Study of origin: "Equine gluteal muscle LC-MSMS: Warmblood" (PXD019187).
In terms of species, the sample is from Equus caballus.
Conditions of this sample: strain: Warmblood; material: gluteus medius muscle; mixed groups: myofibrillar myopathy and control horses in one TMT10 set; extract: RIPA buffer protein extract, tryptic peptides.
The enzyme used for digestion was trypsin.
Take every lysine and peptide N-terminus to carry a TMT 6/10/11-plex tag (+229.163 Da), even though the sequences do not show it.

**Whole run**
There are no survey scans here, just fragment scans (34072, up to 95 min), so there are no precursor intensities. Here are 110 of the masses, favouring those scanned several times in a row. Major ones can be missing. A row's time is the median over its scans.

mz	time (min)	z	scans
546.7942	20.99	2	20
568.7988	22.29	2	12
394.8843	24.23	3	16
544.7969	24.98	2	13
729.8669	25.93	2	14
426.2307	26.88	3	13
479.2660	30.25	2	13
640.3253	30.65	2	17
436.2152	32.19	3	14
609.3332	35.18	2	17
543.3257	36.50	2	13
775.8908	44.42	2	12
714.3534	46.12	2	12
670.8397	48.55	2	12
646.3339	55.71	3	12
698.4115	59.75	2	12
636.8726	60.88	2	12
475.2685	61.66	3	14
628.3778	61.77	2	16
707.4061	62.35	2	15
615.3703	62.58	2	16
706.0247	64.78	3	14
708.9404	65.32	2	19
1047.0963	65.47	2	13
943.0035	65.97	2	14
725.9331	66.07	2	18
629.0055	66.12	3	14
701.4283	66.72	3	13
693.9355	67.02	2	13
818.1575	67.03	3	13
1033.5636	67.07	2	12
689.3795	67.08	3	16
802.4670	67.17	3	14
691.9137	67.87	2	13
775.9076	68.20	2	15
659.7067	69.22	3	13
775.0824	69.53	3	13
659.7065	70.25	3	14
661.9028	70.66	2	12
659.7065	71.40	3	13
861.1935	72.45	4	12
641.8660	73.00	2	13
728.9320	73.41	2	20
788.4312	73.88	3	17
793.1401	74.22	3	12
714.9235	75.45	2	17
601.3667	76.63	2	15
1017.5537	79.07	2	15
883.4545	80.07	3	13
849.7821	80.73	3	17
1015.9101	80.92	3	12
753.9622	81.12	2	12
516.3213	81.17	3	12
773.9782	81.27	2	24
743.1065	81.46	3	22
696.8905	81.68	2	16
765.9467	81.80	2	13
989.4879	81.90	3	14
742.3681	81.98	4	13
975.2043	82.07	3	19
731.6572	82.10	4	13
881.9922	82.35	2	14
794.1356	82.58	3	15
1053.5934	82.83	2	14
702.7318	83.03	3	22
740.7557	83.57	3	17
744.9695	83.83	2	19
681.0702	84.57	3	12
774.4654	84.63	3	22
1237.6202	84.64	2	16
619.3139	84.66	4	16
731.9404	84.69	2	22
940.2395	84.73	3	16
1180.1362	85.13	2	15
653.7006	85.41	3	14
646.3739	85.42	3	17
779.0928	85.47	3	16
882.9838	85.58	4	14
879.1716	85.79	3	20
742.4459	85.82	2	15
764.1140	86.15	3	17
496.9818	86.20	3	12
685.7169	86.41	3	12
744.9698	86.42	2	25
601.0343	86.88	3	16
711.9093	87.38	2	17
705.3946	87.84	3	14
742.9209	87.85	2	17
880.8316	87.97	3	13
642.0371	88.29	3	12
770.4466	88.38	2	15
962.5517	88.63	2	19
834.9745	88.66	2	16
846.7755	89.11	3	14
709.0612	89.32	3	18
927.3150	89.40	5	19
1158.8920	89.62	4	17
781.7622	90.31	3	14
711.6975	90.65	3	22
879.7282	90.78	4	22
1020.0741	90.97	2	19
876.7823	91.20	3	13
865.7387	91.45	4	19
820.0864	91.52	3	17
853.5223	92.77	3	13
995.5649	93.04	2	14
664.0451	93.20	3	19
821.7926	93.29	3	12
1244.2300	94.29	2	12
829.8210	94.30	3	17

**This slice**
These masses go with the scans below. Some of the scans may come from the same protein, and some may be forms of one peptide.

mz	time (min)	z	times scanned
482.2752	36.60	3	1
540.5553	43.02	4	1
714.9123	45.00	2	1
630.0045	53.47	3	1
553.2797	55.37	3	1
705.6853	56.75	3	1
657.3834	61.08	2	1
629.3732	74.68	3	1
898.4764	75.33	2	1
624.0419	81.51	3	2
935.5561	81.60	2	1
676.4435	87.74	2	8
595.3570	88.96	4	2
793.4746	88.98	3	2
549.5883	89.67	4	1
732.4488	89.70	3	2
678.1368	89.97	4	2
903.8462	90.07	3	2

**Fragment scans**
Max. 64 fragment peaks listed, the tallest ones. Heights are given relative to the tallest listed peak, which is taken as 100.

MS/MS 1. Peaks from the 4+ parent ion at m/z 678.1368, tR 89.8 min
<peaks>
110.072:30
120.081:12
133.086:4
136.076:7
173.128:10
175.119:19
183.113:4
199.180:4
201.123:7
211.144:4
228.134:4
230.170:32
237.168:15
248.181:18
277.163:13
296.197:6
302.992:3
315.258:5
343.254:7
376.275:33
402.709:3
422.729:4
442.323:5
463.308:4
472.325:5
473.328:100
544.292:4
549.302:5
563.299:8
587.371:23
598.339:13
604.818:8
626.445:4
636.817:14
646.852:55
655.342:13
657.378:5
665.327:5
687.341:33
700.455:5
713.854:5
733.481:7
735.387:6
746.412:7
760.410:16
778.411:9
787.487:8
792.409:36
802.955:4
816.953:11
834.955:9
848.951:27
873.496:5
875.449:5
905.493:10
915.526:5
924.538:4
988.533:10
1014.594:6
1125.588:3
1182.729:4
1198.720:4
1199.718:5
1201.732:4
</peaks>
Rank 1: ENALM[Oxidation]ALHM[Oxidation]TPLLLLSLNPK 99%
Peak labels:
| m/z | ion |
|---|---|
| 473.328 | y2 |
| 792.409 | b12^2 |
| 376.275 | y1 |
| 687.341 | b10^2 |
| 230.170 | intact tag |
| 110.072 | imm. H |
| 848.951 | b13^2 |
| 587.371 | y3 |
| 237.168 | y2^2 |
| 636.817 | b9^2 |
| 173.128 | internal LS-CO |
| 988.533 | b7 |
| 905.493 | b14^2 |
| 563.299 | b8^2 |
| 787.487 | y5 |
| 201.123 | internal LS |
| 657.378 | b4 |
| 875.449 | b6 |
| 700.455 | y4 |
| 228.134 | internal LN |
| 544.292 | b3 |
| 211.144 | internal PL |
| 924.538 | b7-CH4SO |
| 183.113 | internal LS-H2O |
| 1125.588 | b8 |
Probable co-eluting peptide: LVALLNTLDR (2+), giving y1 175.119, b2 442.323, b4 626.445, y8 915.526, y9 1014.594, b9 1182.729

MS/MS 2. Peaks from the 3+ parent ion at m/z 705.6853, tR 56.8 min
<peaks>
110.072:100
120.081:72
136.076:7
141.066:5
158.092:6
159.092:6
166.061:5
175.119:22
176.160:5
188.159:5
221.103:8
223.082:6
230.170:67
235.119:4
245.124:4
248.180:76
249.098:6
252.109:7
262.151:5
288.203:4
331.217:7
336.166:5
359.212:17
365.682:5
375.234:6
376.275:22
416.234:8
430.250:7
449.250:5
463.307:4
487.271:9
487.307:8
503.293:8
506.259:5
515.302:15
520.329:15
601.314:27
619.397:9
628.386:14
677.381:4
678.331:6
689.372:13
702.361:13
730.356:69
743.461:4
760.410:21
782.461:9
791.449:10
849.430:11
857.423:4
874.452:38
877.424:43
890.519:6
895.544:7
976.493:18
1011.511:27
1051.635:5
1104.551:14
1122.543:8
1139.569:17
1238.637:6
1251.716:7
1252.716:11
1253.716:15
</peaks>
Rank 1: EAGNEFVQHNAWQLSR 99%
Peak labels:
| m/z | ion |
|---|---|
| 110.072 | imm. H |
| 120.081 | imm. F |
| 730.356 | b5 |
| 230.170 | intact tag |
| 877.424 | b6 |
| 874.452 | y7 |
| 601.314 | b4 |
| 1011.511 | y8 |
| 175.119 | y1 |
| 760.410 | y6 |
| 976.493 | b7 |
| 359.212 | b1 |
| 1139.569 | y9 |
| 1104.551 | b8 |
| 689.372 | y5 |
| 702.361 | a5 |
| 849.430 | a6 |
| 487.271 | b3 |
| 503.293 | y4 |
| 1122.543 | y9-NH3 |
| 331.217 | a1 |
| 430.250 | b2 |
| 252.109 | internal HN |
| 678.331 | b10^2 |
| 158.092 | y1-NH3 |
| 159.092 | imm. W |
| 1238.637 | y10 |
| 375.234 | y3 |
| 506.259 | y8^2 |
| 262.151 | y2 |
| 857.423 | y7-NH3 |
| 245.124 | y2-NH3 |
Probable co-eluting peptide: EGVLYVGSK (2+), giving y1 376.275, b2 416.234, y2 463.307, b3 515.302, y3 520.329, y4 619.397, b4 628.386, y5 782.461, b5 791.449, b6 890.519, y6 895.544, y8 1051.635

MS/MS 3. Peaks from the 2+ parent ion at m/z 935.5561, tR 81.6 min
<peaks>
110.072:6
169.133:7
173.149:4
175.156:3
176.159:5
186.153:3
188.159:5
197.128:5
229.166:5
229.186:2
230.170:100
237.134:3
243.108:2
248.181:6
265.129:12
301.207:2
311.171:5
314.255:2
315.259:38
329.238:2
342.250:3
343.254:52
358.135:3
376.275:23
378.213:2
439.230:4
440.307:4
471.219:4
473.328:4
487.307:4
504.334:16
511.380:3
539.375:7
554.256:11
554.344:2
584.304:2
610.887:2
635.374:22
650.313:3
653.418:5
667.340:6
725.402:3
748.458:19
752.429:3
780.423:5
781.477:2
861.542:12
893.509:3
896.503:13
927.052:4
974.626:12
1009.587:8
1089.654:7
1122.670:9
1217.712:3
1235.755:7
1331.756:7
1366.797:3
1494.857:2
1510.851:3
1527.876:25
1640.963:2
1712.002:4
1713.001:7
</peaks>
Rank 1: LPVNQDLLLMQK 99%
Peak labels:
| m/z | ion |
|---|---|
| 230.170 | intact tag |
| 343.254 | b1 |
| 315.259 | a1 |
| 1527.876 | y11 |
| 376.275 | y1 |
| 635.374 | y3 |
| 748.458 | y4 |
| 504.334 | y2 |
| 896.503 | b6 |
| 861.542 | y5 |
| 974.626 | y6 |
| 554.256 | internal PVNQD |
| 1122.670 | b8 |
| 1009.587 | b7 |
| 1235.755 | b9 |
| 169.133 | internal PV-CO |
| 539.375 | b3 |
| 1089.654 | y7 |
| 1331.756 | y9 |
| 667.340 | internal PVNQDL |
| 311.171 | internal PVN |
| 197.128 | internal PV |
| 653.418 | b4 |
| 440.307 | b2 |
| 927.052 | p-NH3^2 |
| 487.307 | y2-NH3 |
| 439.230 | internal PVNQ |
| 471.219 | internal NQDL |
| 511.380 | a3 |
| 1217.712 | y8 |
| 358.135 | internal NQD |
| 1366.797 | b10 |
| 1510.851 | y11-NH3 |
| 243.108 | internal NQ |
| 781.477 | b5 |
| 1494.857 | b11 |

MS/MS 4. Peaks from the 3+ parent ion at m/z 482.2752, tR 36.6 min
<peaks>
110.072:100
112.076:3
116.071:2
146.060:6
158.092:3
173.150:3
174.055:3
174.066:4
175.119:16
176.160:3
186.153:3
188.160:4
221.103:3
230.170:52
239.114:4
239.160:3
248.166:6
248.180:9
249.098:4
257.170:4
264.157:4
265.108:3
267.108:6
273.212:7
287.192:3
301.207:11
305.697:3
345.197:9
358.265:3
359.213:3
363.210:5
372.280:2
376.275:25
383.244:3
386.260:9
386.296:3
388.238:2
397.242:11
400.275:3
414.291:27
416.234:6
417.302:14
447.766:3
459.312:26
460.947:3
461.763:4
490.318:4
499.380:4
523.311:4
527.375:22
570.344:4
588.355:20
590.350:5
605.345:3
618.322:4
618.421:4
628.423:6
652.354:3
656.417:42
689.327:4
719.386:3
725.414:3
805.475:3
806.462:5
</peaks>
Rank 1: ALIEHEM[Oxidation]K 99%
Peak labels:
| m/z | ion |
|---|---|
| 110.072 | imm. H |
| 230.170 | intact tag |
| 656.417 | b4 |
| 414.291 | b2 |
| 459.312 | y2-CH4SO |
| 376.275 | y1 |
| 527.375 | b3 |
| 588.355 | y3-CH4SO |
| 301.207 | b1 |
| 397.242 | b5^2 |
| 273.212 | a1 |
| 267.108 | internal EH |
| 628.423 | a4 |
| 523.311 | y2 |
| 239.114 | internal EH-CO |
| 499.380 | a3 |
| 461.763 | b6^2 |
| 249.098 | internal EH-H2O |
| 725.414 | y4-CH4SO |
| 460.947 | p-CH4SO^3 |
| 386.296 | a2 |
| 358.265 | y1-H2O |
| 652.354 | y3 |
| 388.238 | b5-H2O^2 |

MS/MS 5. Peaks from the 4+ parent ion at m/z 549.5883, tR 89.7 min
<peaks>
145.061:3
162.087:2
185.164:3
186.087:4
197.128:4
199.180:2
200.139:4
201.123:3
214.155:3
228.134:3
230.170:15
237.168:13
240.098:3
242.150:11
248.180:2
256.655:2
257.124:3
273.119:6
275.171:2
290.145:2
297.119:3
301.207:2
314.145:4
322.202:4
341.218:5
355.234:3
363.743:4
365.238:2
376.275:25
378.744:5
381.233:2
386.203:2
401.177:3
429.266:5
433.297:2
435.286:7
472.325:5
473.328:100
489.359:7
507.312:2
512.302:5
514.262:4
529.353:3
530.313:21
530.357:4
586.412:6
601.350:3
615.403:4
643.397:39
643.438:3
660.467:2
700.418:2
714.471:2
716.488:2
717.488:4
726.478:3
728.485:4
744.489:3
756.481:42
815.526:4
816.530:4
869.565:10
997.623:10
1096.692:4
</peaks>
Rank 1: AQTLIIQVISGQQLPK 99%
Peak labels:
| m/z | ion |
|---|---|
| 473.328 | y2 |
| 756.481 | b5 |
| 643.397 | b4 |
| 376.275 | y1 |
| 530.313 | b3 |
| 230.170 | intact tag |
| 237.168 | y2^2 |
| 242.150 | internal IQ |
| 869.565 | b6 |
| 997.623 | b7 |
| 586.412 | y3 |
| 273.119 | internal SGQ |
| 512.302 | b3-H2O |
| 341.218 | internal IQV |
| 429.266 | b2 |
| 186.087 | internal GQ |
| 200.139 | internal QV-CO |
| 1096.692 | b8 |
| 314.145 | internal GQQ |
| 615.403 | a4 |
| 728.485 | a5 |
| 401.177 | internal SGQQ |
| 228.134 | internal QV |
| 201.123 | internal IS |
| 355.234 | internal IIQ |
| 145.061 | internal SG |
| 257.124 | internal QQ |
| 214.155 | internal IQ-CO |
| 386.203 | internal ISGQ |
| 714.471 | y4 |
| 301.207 | b1 |

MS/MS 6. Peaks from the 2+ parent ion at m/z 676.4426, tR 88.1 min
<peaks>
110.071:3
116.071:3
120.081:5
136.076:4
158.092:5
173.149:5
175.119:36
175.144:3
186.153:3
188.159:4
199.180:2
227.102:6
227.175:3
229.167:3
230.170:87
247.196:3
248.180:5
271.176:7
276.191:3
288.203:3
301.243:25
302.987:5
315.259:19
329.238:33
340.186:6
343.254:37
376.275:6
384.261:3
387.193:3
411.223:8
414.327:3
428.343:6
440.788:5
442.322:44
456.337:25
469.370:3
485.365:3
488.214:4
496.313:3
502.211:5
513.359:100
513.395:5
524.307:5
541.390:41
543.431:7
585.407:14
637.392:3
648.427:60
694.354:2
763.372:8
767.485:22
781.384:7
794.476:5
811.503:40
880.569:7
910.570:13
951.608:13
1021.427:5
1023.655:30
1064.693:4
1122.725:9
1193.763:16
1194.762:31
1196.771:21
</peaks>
Rank 1: VLVPELALLR 99%
Peak labels:
| m/z | ion |
|---|---|
| 230.170 | intact tag |
| 442.322 | b2 |
| 541.390 | b3 |
| 811.503 | y7 |
| 175.119 | y1 |
| 329.238 | b1 |
| 1023.655 | y9 |
| 301.243 | a1 |
| 767.485 | b5 |
| 585.407 | y5 |
| 910.570 | y8 |
| 951.608 | b7 |
| 411.223 | internal PELA |
| 271.176 | y2-NH3 |
| 880.569 | b6 |
| 340.186 | internal PEL |
| 158.092 | y1-NH3 |
| 524.307 | internal PELAL |
| 794.476 | y7-NH3 |
| 513.395 | a3 |
| 1064.693 | b8 |
| 414.327 | a2 |
| 637.392 | internal PELALL |
| 288.203 | y2 |
| 384.261 | y3-NH3 |

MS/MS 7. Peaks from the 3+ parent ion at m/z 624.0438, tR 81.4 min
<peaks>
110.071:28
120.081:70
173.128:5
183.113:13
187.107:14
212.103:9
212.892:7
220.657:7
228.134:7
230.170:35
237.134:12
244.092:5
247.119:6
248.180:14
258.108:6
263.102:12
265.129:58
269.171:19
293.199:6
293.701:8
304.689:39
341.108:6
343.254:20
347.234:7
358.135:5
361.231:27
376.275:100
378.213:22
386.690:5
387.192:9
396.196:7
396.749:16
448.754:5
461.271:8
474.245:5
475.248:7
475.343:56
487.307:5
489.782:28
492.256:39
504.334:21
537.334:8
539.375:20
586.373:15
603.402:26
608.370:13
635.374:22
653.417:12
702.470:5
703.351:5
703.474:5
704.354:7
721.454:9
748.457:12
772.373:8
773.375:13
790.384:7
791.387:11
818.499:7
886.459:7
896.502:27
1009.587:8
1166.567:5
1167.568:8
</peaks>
The same neutral mass as scan 3, at another charge and at about the same time. The peaks in common include scan 3's b3, b4, b6, b7, y1, y2, y3 and y4.
Rank 1: LPVNQDLLLMQK 99%
Peak labels:
| m/z | ion |
|---|---|
| 376.275 | y1 |
| 230.170 | intact tag |
| 896.502 | b6 |
| 635.374 | y3 |
| 504.334 | y2 |
| 343.254 | b1 |
| 539.375 | b3 |
| 748.457 | y4 |
| 653.417 | b4 |
| 1009.587 | b7 |
| 487.307 | y2-NH3 |
| 358.135 | internal NQD |

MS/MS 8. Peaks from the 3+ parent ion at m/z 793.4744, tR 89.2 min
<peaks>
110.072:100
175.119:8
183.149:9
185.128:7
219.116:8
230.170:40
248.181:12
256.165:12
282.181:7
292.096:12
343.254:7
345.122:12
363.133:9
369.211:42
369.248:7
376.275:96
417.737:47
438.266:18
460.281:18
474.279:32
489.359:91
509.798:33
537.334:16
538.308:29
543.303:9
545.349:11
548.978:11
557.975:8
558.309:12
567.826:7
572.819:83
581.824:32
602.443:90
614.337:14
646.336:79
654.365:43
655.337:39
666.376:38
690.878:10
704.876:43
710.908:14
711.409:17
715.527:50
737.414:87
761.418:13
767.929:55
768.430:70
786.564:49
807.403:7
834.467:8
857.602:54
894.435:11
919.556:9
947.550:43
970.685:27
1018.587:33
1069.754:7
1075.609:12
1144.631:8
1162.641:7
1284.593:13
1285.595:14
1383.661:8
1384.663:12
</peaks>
Rank 1: AHVEAPIAGSM[Oxidation]VLAAILLK 99%
Peak labels:
| m/z | ion |
|---|---|
| 110.072 | imm. H |
| 376.275 | y1 |
| 489.359 | y2 |
| 602.443 | y3 |
| 737.414 | b5 |
| 572.819 | b10-H2O^2 |
| 646.336 | b11-H2O^2 |
| 857.602 | y6 |
| 715.527 | y4 |
| 786.564 | y5 |
| 417.737 | b6^2 |
| 947.550 | b7 |
| 704.876 | b12^2 |
| 369.211 | b5^2 |
| 230.170 | intact tag |
| 655.337 | b11^2 |
| 666.376 | b4 |
| 1018.587 | b8 |
| 509.798 | b8^2 |
| 474.279 | b7^2 |
| 581.824 | b10^2 |
| 538.308 | b9^2 |
| 970.685 | y7 |
| 438.266 | b2 |
| 537.334 | b3 |
| 761.418 | b13^2 |
| 292.096 | internal GSM[Oxidation] |
| 1075.609 | b9 |
| 256.165 | internal LAA |
| 363.133 | internal AGSM[Oxidation] |
| 919.556 | a7 |
| 1144.631 | b10-H2O |
| 834.467 | b6 |
| 185.128 | internal IA |
| 282.181 | internal API |
| 369.248 | internal LAAI |
| 1162.641 | b10 |
| 1069.754 | y8 |

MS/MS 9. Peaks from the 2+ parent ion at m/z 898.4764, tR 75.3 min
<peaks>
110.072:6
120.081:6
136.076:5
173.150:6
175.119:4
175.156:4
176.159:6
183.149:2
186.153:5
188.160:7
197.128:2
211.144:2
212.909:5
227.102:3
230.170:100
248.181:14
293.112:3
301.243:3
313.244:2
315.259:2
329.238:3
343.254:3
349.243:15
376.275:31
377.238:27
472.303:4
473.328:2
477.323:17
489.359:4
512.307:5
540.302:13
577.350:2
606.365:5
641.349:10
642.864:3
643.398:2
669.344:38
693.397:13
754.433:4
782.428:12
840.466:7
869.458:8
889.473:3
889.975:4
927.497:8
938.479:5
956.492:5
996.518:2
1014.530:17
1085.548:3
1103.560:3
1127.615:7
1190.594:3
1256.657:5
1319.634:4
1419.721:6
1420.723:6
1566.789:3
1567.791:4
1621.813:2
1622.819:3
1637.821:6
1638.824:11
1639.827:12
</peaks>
Rank 1: FYEISSFSETK 99%
Peak labels:
| m/z | ion |
|---|---|
| 230.170 | intact tag |
| 669.344 | b3 |
| 376.275 | y1 |
| 377.238 | b1 |
| 477.323 | y2 |
| 1014.530 | y7 |
| 349.243 | a1 |
| 693.397 | y4 |
| 540.302 | b2 |
| 782.428 | b4 |
| 641.349 | a3 |
| 869.458 | b5 |
| 927.497 | y6 |
| 840.466 | y5 |
| 1127.615 | y8 |
| 120.081 | imm. F |
| 1420.723 | y10 iso1 |
| 1419.721 | y10 |
| 1256.657 | y9 |
| 606.365 | y3 |
| 136.076 | imm. Y |
| 956.492 | b6 |
| 938.479 | b6-H2O |
| 512.307 | a2 |
| 1319.634 | b9 |
| 889.975 | p-H2O^2 iso1 |
| 754.433 | a4 |
| 1103.560 | b7 |
| 1085.548 | b7-H2O |
| 293.112 | internal YE |
| 889.473 | p-H2O^2 |
| 1190.594 | b8 |
| 996.518 | y7-H2O |

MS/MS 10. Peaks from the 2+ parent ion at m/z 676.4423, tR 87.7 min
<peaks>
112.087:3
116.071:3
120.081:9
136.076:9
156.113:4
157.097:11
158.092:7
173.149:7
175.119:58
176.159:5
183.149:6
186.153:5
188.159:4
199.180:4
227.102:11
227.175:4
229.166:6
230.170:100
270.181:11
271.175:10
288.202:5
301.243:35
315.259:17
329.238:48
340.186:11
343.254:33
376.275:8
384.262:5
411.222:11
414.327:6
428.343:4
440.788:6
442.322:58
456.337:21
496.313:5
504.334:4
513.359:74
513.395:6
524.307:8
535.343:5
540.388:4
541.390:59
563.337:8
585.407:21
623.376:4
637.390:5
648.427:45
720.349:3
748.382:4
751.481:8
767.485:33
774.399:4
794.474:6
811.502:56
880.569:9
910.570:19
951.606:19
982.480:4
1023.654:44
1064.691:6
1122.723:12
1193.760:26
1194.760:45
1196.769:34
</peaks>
Same precursor as scan 6 and at about the same time. The peaks in common include that scan's b7, b8, y1, y2, y5, y7, y8 and y9.
Rank 1: VLVPELALLR 99%
Peak labels:
| m/z | ion |
|---|---|
| 230.170 | intact tag |
| 541.390 | b3 |
| 442.322 | b2 |
| 175.119 | y1 |
| 811.502 | y7 |
| 329.238 | b1 |
| 1023.654 | y9 |
| 301.243 | a1 |
| 767.485 | b5 |
| 585.407 | y5 |
| 951.606 | b7 |
| 910.570 | y8 |
| 227.102 | internal PE |
| 340.186 | internal PEL |
| 411.222 | internal PELA |
| 271.175 | y2-NH3 |
| 880.569 | b6 |
| 524.307 | internal PELAL |
| 158.092 | y1-NH3 |
| 414.327 | a2 |
| 513.395 | a3 |
| 1064.691 | b8 |
| 794.474 | y7-NH3 |
| 288.202 | y2 |
| 384.262 | y3-NH3 |
| 637.390 | internal PELALL |
| 199.180 | internal LL-CO |
| 227.175 | internal LL |
| 112.087 | imm. R-NH3 |

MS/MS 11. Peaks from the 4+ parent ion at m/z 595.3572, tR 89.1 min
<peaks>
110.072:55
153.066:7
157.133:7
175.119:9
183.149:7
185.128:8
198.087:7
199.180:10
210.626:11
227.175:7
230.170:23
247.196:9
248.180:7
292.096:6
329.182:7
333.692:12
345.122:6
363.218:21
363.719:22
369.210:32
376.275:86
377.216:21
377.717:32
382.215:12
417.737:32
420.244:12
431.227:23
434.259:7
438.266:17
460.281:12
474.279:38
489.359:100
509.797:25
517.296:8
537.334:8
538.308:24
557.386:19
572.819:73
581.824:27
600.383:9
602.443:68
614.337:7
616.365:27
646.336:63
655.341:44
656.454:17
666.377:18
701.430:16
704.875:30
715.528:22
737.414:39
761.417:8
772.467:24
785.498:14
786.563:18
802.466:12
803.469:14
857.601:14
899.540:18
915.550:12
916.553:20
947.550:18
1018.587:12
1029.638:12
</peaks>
The same neutral mass as scan 8, in a different charge state and at about the same time. Shared peaks include that scan's b12^2, b13^2, y1, y2, y3, y4, y5 and y6.
Rank 1: AHVEAPIAGSM[Oxidation]VLAAILLK 99%
Peak labels:
| m/z | ion |
|---|---|
| 489.359 | y2 |
| 376.275 | y1 |
| 572.819 | b10-H2O^2 |
| 602.443 | y3 |
| 646.336 | b11-H2O^2 |
| 110.072 | imm. H |
| 655.341 | b11^2 |
| 737.414 | b5 |
| 474.279 | b7^2 |
| 369.210 | b5^2 |
| 417.737 | b6^2 |
| 704.875 | b12^2 |
| 581.824 | b10^2 |
| 509.797 | b8^2 |
| 538.308 | b9^2 |
| 230.170 | intact tag |
| 715.528 | y4 |
| 666.377 | b4 |
| 786.563 | y5 |
| 947.550 | b7 |
| 438.266 | b2 |
| 857.601 | y6 |
| 1018.587 | b8 |
| 333.692 | b4^2 |
| 199.180 | internal IL-CO |
| 600.383 | y9-NH3^2 |
| 537.334 | b3 |
| 761.417 | b13^2 |
| 185.128 | internal IA |
| 329.182 | internal IAGS |
| 157.133 | internal IA-CO |
| 227.175 | internal IL |
| 292.096 | internal GSM[Oxidation] |
Probable co-eluting peptide: ITLVENIATLQIAR (3+), giving y1 175.119, b3 557.386, b4 656.454, y6 701.430, y7 772.467, b5 785.498, b6 899.540

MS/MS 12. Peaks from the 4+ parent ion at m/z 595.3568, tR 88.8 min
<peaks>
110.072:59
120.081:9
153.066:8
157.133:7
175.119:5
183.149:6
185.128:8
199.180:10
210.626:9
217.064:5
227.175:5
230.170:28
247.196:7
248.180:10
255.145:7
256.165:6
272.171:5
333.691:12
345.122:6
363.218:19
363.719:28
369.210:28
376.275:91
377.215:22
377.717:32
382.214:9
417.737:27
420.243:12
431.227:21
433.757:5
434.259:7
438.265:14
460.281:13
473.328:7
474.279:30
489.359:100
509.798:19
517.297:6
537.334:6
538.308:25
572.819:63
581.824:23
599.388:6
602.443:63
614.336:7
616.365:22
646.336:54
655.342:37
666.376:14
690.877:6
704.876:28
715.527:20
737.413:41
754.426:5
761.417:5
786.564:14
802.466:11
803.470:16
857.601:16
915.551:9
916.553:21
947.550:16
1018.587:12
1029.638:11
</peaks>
The same precursor as scan 11 and at about the same time. Recurring here: scan 11's b12^2, b13^2, y1, y2, y3, y4, y5 and y6.
Rank 1: AHVEAPIAGSM[Oxidation]VLAAILLK 99%
Peak labels:
| m/z | ion |
|---|---|
| 489.359 | y2 |
| 376.275 | y1 |
| 572.819 | b10-H2O^2 |
| 602.443 | y3 |
| 110.072 | imm. H |
| 646.336 | b11-H2O^2 |
| 737.413 | b5 |
| 655.342 | b11^2 |
| 474.279 | b7^2 |
| 230.170 | intact tag |
| 369.210 | b5^2 |
| 704.876 | b12^2 |
| 417.737 | b6^2 |
| 538.308 | b9^2 |
| 581.824 | b10^2 |
| 715.527 | y4 |
| 509.798 | b8^2 |
| 947.550 | b7 |
| 857.601 | y6 |
| 438.265 | b2 |
| 666.376 | b4 |
| 786.564 | y5 |
| 333.691 | b4^2 |
| 1018.587 | b8 |
| 199.180 | internal IL-CO |
| 185.128 | internal IA |
| 157.133 | internal IA-CO |
| 537.334 | b3 |
| 256.165 | internal LAA |
| 227.175 | internal IL |
| 761.417 | b13^2 |

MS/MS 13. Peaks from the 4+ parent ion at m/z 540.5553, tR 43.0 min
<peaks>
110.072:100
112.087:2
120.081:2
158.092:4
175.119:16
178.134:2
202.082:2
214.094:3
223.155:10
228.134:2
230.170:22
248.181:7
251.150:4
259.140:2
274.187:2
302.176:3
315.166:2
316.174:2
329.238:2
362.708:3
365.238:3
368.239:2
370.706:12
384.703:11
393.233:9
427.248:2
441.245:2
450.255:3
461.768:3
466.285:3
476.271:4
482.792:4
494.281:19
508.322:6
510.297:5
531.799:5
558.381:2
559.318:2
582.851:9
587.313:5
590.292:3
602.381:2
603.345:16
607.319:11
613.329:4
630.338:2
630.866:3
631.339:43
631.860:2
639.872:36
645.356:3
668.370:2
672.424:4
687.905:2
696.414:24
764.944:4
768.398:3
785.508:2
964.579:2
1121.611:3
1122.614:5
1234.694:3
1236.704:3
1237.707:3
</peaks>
Rank 1: YTHHINSIKPSFTR 99%
Peak labels:
| m/z | ion |
|---|---|
| 110.072 | imm. H |
| 631.339 | b3 |
| 639.872 | y9^2 |
| 696.414 | y10^2 |
| 230.170 | intact tag |
| 494.281 | b2 |
| 603.345 | a3 |
| 175.119 | y1 |
| 607.319 | y5 |
| 384.703 | b4^2 |
| 223.155 | internal HI-CO |
| 582.851 | y8^2 |
| 393.233 | b1 |
| 510.297 | y11^3 |
| 251.150 | internal HI |
| 613.329 | b3-H2O |
| 672.424 | internal NSIK |
| 482.792 | y6^2 |
| 764.944 | y11^2 |
| 158.092 | y1-NH3 |
| 476.271 | b2-H2O |
| 466.285 | a2 |
| 590.292 | y5-NH3 |
| 365.238 | a1 |
| 630.866 | y9-H2O^2 |
| 768.398 | b4 |
| 259.140 | y2-NH3 |
| 120.081 | imm. F |
| 202.082 | internal NS |
| 315.166 | internal INS |
| 441.245 | b5^2 |
| 112.087 | imm. R-NH3 |
| 316.174 | b3^2 |
| 558.381 | internal SIK |
| 964.579 | y6 |
| 228.134 | internal IN |
| 687.905 | y10-NH3^2 |

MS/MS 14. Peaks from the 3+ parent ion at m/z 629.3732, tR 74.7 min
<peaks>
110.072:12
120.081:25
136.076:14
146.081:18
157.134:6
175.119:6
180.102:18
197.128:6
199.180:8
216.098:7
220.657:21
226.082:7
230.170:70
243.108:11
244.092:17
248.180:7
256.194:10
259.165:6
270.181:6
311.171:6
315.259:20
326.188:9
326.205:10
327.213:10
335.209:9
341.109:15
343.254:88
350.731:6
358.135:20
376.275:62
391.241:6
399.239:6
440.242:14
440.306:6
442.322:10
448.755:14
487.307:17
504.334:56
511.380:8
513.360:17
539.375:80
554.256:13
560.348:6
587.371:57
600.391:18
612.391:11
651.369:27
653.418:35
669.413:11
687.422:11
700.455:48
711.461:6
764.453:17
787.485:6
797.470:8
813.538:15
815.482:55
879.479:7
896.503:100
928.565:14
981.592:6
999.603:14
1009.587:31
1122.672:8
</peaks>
Compared with scan 7, this peptide measures about 15.99 Da heavier. The peaks in common include scan 7's b1, b3, b4, b6, b7, y1 and y2. Shifted by that mass: that scan's y3 to 651.369, y4 to 764.453.
Rank 1: LPVNQDLLLM[Oxidation]QK 99%
Peak labels:
| m/z | ion |
|---|---|
| 896.503 | b6 |
| 343.254 | b1 |
| 539.375 | b3 |
| 230.170 | intact tag |
| 376.275 | y1 |
| 587.371 | y3-CH4SO |
| 504.334 | y2 |
| 700.455 | y4-CH4SO |
| 653.418 | b4 |
| 1009.587 | b7 |
| 651.369 | y3 |
| 358.135 | internal NQD |
| 315.259 | a1 |
| 487.307 | y2-NH3 |
| 764.453 | y4 |
| 244.092 | internal QD |
| 813.538 | y5-CH4SO |
| 554.256 | internal PVNQD |
| 243.108 | internal NQ |
| 326.188 | y3^2 |
| 1122.672 | b8 |
| 511.380 | a3 |
| 216.098 | internal QD-CO |
| 879.479 | b6-NH3 |
| 440.306 | b2 |
| 981.592 | a7 |
| 197.128 | internal PV |
| 311.171 | internal PVN |

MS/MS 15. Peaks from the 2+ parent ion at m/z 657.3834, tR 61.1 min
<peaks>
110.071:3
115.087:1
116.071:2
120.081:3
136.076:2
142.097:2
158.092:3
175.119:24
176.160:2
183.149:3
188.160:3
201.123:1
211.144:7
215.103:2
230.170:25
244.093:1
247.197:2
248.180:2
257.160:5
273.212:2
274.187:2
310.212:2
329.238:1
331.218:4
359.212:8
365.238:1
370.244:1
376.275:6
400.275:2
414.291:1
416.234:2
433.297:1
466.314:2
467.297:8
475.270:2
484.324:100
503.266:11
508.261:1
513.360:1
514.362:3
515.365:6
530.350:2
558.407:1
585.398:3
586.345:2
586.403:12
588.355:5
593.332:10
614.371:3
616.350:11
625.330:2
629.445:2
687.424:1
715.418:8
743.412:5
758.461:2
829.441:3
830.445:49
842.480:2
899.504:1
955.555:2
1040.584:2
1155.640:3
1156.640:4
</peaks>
Rank 1: EGSIVDPLVR 99%
Peak labels:
| m/z | ion |
|---|---|
| 484.324 | y4 |
| 830.445 | b6 |
| 230.170 | intact tag |
| 175.119 | y1 |
| 616.350 | b4 |
| 503.266 | b3 |
| 467.297 | y4-NH3 |
| 715.418 | b5 |
| 359.212 | b1 |
| 211.144 | internal PL |
| 257.160 | y2-NH3 |
| 588.355 | a4 |
| 331.218 | a1 |
| 183.149 | internal PL-CO |
| 158.092 | y1-NH3 |
| 1040.584 | b8 |
| 955.555 | y9 |
| 310.212 | internal PLV |
| 475.270 | a3 |
| 416.234 | b2 |
| 274.187 | y2 |
| 466.314 | y4-H2O |
| 215.103 | internal VD |
| 687.424 | a5 |
| 201.123 | internal SI |
| 370.244 | y3-NH3 |

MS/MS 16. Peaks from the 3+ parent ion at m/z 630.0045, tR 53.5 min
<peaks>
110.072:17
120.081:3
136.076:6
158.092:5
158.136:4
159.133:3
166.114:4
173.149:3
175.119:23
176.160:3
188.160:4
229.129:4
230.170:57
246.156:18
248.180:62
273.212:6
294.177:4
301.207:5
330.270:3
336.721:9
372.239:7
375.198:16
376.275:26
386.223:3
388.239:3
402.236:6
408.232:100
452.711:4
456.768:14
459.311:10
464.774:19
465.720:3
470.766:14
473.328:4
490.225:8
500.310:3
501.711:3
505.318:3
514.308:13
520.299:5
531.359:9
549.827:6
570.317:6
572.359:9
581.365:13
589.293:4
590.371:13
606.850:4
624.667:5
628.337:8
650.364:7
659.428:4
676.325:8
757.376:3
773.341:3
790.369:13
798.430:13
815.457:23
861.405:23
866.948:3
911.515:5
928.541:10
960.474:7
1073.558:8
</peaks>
Rank 1: RSNLDLVANSVDEAR 99%
Peak labels:
| m/z | ion |
|---|---|
| 408.232 | b5^2 |
| 230.170 | intact tag |
| 175.119 | y1 |
| 815.457 | b5 |
| 861.405 | y8 |
| 464.774 | b6^2 |
| 246.156 | y2 |
| 375.198 | y3 |
| 798.430 | b5-NH3 |
| 790.369 | y7 |
| 514.308 | b7^2 |
| 928.541 | b6 |
| 676.325 | y6 |
| 1073.558 | y10 |
| 490.225 | y4 |
| 960.474 | y9 |
| 650.364 | b10^2 |
| 549.827 | b8^2 |
| 570.317 | b3-NH3 |
| 158.092 | y1-NH3 |
| 911.515 | b6-NH3 |
| 589.293 | y5 |
| 606.850 | b9^2 |
| 229.129 | y2-NH3 |
| 294.177 | b3^2 |
| 773.341 | y7-NH3 |

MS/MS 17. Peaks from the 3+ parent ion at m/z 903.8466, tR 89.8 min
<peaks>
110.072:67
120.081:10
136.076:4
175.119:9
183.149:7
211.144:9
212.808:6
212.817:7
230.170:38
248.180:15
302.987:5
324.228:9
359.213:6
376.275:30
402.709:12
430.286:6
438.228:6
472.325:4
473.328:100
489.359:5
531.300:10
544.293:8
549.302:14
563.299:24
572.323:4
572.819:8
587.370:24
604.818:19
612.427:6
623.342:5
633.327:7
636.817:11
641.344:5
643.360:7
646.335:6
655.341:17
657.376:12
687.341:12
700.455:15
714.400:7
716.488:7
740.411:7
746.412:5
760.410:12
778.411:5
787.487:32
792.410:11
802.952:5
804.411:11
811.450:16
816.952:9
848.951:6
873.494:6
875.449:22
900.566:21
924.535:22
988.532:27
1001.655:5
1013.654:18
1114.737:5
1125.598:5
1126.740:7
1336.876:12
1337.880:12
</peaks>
Same neutral mass as scan 1, in a different charge state and at about the same time. Recurring here: scan 1's b10^2, b12^2, b13^2, y1, y2, y3, y4 and y5.
Rank 1: ENALM[Oxidation]ALHM[Oxidation]TPLLLLSLNPK 99%
Peak labels:
| m/z | ion |
|---|---|
| 473.328 | y2 |
| 110.072 | imm. H |
| 230.170 | intact tag |
| 787.487 | y5 |
| 376.275 | y1 |
| 988.532 | b7 |
| 587.370 | y3 |
| 563.299 | b8^2 |
| 875.449 | b6 |
| 924.535 | b7-CH4SO |
| 900.566 | y6 |
| 1013.654 | y7 |
| 811.450 | b6-CH4SO |
| 700.455 | y4 |
| 687.341 | b10^2 |
| 1337.880 | y10 iso1 |
| 1336.876 | y10 |
| 657.376 | b4 |
| 792.410 | b12^2 |
| 636.817 | b9^2 |
| 804.411 | b5 |
| 324.228 | internal PLL |
| 211.144 | internal PL |
| 544.293 | b3 |
| 1126.740 | y8 |
| 740.411 | b5-CH4SO |
| 183.149 | internal PL-CO |
| 848.951 | b13^2 |
| 359.213 | b1 |
| 1125.598 | b8 |

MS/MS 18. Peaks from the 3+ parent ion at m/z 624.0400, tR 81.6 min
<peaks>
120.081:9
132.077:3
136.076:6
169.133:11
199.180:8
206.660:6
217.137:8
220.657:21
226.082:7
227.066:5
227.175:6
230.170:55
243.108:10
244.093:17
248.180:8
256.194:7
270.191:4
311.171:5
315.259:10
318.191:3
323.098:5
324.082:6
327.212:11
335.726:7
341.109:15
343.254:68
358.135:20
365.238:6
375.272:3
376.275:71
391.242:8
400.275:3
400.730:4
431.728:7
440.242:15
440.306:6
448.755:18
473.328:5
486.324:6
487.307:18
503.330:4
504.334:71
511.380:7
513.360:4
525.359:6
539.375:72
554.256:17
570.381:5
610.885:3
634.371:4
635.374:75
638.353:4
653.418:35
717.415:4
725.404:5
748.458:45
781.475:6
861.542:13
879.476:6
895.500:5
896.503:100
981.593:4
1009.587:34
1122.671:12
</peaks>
Same neutral mass as scan 3, in a different charge state and at about the same time. Recurring here: scan 3's b6, b7, b8, y1, y2, y3, y4 and y5.
Rank 1: LPVNQDLLLMQK 99%
Peak labels:
| m/z | ion |
|---|---|
| 896.503 | b6 |
| 635.374 | y3 |
| 539.375 | b3 |
| 504.334 | y2 |
| 376.275 | y1 |
| 343.254 | b1 |
| 230.170 | intact tag |
| 748.458 | y4 |
| 653.418 | b4 |
| 1009.587 | b7 |
| 358.135 | internal NQD |
| 487.307 | y2-NH3 |
| 244.093 | internal QD |
| 554.256 | internal PVNQD |
| 861.542 | y5 |
| 1122.671 | b8 |
| 315.259 | a1 |
| 243.108 | internal NQ |
| 199.180 | internal LL-CO |
| 511.380 | a3 |
| 781.475 | b5 |
| 879.476 | b6-NH3 |
| 440.306 | b2 |
| 227.175 | internal LL |
| 486.324 | y2-H2O |
| 311.171 | internal PVN |
| 981.593 | a7 |
| 318.191 | y3^2 |

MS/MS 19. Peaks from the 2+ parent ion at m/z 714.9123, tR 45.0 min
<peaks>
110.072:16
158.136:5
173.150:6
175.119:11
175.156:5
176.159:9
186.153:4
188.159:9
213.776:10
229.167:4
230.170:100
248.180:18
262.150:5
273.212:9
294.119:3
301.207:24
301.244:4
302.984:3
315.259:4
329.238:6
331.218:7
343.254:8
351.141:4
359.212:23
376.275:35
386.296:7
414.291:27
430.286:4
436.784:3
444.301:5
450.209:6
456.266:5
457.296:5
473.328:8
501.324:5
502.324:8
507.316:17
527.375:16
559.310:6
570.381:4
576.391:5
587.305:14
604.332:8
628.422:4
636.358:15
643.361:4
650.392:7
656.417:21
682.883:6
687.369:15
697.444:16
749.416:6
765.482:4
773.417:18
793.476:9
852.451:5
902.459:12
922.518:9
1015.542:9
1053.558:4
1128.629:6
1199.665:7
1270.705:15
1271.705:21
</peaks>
Compared with scan 4, the neutral mass is about 15.99 Da lighter. Recurring here: that scan's b1, b2, b3, b4 and y1. Moved by the same mass: scan 4's y2 to 507.316, y3 to 636.358.
Rank 1: ALIEHEMK 99%
Peak labels:
| m/z | ion |
|---|---|
| 230.170 | intact tag |
| 376.275 | y1 |
| 414.291 | b2 |
| 301.207 | b1 |
| 656.417 | b4 |
| 773.417 | y4 |
| 507.316 | y2 |
| 527.375 | b3 |
| 110.072 | imm. H |
| 636.358 | y3 |
| 902.459 | y5 |
| 273.212 | a1 |
| 793.476 | b5 |
| 1015.542 | y6 |
| 922.518 | b6 |
| 386.296 | a2 |
| 1128.629 | y7 |
| 628.422 | a4 |
| 765.482 | a5 |
| 1053.558 | b7 |

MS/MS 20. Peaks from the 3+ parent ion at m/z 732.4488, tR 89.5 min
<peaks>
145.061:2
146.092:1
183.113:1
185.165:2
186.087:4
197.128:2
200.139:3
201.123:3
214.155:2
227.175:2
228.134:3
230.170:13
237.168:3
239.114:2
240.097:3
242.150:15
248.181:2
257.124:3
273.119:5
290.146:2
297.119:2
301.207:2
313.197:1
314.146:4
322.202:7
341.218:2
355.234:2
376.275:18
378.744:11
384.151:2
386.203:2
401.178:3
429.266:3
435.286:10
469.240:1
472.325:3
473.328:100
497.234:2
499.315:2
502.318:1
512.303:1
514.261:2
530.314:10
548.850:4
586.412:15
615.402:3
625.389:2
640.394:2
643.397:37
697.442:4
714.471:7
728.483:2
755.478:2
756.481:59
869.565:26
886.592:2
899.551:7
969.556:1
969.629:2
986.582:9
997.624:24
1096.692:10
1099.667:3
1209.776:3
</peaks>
The same neutral mass as scan 5, in a different charge state and at about the same time. Shared peaks include that scan's b6, b7, b8, y1, y2, y2^2, y3 and y4.
Rank 1: AQTLIIQVISGQQLPK 99%
Peak labels:
| m/z | ion |
|---|---|
| 473.328 | y2 |
| 756.481 | b5 |
| 643.397 | b4 |
| 869.565 | b6 |
| 997.624 | b7 |
| 376.275 | y1 |
| 242.150 | internal IQ |
| 586.412 | y3 |
| 230.170 | intact tag |
| 1096.692 | b8 |
| 530.314 | b3 |
| 986.582 | y7 |
| 899.551 | y6 |
| 714.471 | y4 |
| 273.119 | internal SGQ |
| 697.442 | y4-NH3 |
| 186.087 | internal GQ |
| 314.146 | internal GQQ |
| 1209.776 | b9 |
| 201.123 | internal IS |
| 401.178 | internal SGQQ |
| 228.134 | internal QV |
| 1099.667 | y8 |
| 237.168 | y2^2 |
| 429.266 | b2 |
| 200.139 | internal QV-CO |
| 257.124 | internal QQ |
| 615.402 | a4 |
| 341.218 | internal IQV |
| 728.483 | a5 |
| 214.155 | internal IQ-CO |
| 355.234 | internal IIQ |
| 386.203 | internal ISGQ |
| 227.175 | internal LI |
| 625.389 | b4-H2O |
| 301.207 | b1 |
| 145.061 | internal SG |
| 969.629 | a7 |
| 183.113 | internal IS-H2O |
| 969.556 | y7-NH3 |
| 502.318 | a3 |
| 512.303 | b3-H2O |

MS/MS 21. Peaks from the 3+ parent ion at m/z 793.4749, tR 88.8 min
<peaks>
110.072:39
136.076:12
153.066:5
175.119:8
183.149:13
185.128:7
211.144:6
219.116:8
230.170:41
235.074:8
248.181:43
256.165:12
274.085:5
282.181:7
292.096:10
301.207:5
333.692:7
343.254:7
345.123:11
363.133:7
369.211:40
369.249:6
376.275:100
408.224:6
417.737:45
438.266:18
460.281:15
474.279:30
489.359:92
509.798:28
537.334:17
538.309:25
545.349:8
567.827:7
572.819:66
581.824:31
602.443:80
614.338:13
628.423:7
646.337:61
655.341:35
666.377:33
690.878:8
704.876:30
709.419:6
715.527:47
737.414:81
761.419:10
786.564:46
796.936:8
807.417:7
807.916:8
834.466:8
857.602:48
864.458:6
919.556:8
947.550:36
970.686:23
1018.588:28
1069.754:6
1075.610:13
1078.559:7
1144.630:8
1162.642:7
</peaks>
The same precursor as scan 8 and at about the same time. The peaks in common include scan 8's y1, y2, y3, y4, y5, y6, y7 and y8.
Rank 1: AHVEAPIAGSM[Oxidation]VLAAILLK 99%
Peak labels:
| m/z | ion |
|---|---|
| 376.275 | y1 |
| 489.359 | y2 |
| 737.414 | b5 |
| 602.443 | y3 |
| 572.819 | b10-H2O^2 |
| 646.337 | b11-H2O^2 |
| 857.602 | y6 |
| 715.527 | y4 |
| 786.564 | y5 |
| 417.737 | b6^2 |
| 230.170 | intact tag |
| 369.211 | b5^2 |
| 110.072 | imm. H |
| 947.550 | b7 |
| 655.341 | b11^2 |
| 666.377 | b4 |
| 581.824 | b10^2 |
| 474.279 | b7^2 |
| 704.876 | b12^2 |
| 1018.588 | b8 |
| 509.798 | b8^2 |
| 538.309 | b9^2 |
| 970.686 | y7 |
| 438.266 | b2 |
| 537.334 | b3 |
| 1075.610 | b9 |
| 183.149 | internal PI-CO |
| 256.165 | internal LAA |
| 761.419 | b13^2 |
| 292.096 | internal GSM[Oxidation] |
| 796.936 | b14^2 |
| 919.556 | a7 |
| 1144.630 | b10-H2O |
| 235.074 | internal SM[Oxidation] |
| 834.466 | b6 |
| 282.181 | internal API |
| 1162.642 | b10 |
| 185.128 | internal IA |
| 333.692 | b4^2 |
| 363.133 | internal AGSM[Oxidation] |
| 211.144 | internal PI |
| 369.249 | internal LAAI |
| 709.419 | a5 |
| 1069.754 | y8 |
| 274.085 | internal GSM[Oxidation]-H2O |
| 301.207 | b1 |

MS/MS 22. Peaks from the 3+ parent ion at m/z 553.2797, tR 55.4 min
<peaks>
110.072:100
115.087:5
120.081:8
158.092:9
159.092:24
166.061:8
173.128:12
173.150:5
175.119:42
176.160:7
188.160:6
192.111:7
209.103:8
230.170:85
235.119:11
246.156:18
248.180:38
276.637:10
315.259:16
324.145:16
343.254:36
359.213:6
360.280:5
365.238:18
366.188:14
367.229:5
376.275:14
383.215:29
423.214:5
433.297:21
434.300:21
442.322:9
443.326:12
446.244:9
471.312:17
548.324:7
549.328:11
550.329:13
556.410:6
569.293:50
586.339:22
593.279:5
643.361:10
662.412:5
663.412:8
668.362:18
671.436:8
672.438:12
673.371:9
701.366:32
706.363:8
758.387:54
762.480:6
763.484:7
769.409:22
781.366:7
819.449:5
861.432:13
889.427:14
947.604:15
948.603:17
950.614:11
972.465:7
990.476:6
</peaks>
Rank 1: LQDDGMTVWHAR 99%
Peak labels:
| m/z | ion |
|---|---|
| 110.072 | imm. H |
| 230.170 | intact tag |
| 758.387 | b5 |
| 569.293 | y4 |
| 175.119 | y1 |
| 343.254 | b1 |
| 701.366 | b4 |
| 383.215 | y3 |
| 159.092 | imm. W |
| 586.339 | b3 |
| 769.409 | y6 |
| 668.362 | y5 |
| 246.156 | y2 |
| 471.312 | b2 |
| 315.259 | a1 |
| 324.145 | internal WH |
| 889.427 | b6 |
| 366.188 | y3-NH3 |
| 861.432 | a6 |
| 276.637 | y4-NH3^2 |
| 673.371 | a4 |
| 158.092 | y1-NH3 |
| 209.103 | internal HA |
| 972.465 | b7-H2O |
| 192.111 | y3^2 |
| 990.476 | b7 |
| 423.214 | internal VWH |

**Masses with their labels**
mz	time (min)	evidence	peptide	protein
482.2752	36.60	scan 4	ALIEHEM[Oxidation]K	LYPLA2
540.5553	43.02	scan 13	YTHHINSIKPSFTR	MT-ND4
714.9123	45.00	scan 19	ALIEHEMK	LYPLA2
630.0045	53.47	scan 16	RSNLDLVANSVDEAR	PLCD4
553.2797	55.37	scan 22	LQDDGMTVWHAR	PLCD4
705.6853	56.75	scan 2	EAGNEFVQHNAWQLSR	PLCD4
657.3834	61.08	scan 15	EGSIVDPLVR	PLCD4
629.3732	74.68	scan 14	LPVNQDLLLM[Oxidation]QK	PLCD4
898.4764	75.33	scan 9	FYEISSFSETK	PLCD4
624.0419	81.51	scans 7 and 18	LPVNQDLLLMQK	PLCD4
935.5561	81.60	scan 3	LPVNQDLLLMQK	PLCD4
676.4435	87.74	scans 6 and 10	VLVPELALLR	PLCD4
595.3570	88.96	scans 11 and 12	AHVEAPIAGSM[Oxidation]VLAAILLK	MT-ND4
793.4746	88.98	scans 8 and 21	AHVEAPIAGSM[Oxidation]VLAAILLK	MT-ND4
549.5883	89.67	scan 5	AQTLIIQVISGQQLPK	PLCD4
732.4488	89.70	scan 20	AQTLIIQVISGQQLPK	PLCD4
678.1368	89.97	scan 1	ENALM[Oxidation]ALHM[Oxidation]TPLLLLSLNPK	MT-ND4
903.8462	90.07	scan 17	ENALM[Oxidation]ALHM[Oxidation]TPLLLLSLNPK	MT-ND4

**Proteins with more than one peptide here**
- Scans 1, 8, 11, 12, 13, 17 and 21: 3 peptides of NADH-ubiquinone oxidoreductase chain 4 (MT-ND4, P48655). These scans cover residues 219-237 and 419-452 of its 459 residues.
- Scans 2, 3, 5, 6, 7, 9, 10, 14, 15, 16, 18, 20 and 22: 8 peptides of Phosphoinositide phospholipase C (PLCD4, F6QD71). These scans cover residues 9-20, 40-51, 99-113, 557-567, 574-589, 666-681, 687-696 and 731-740 of its 802 residues.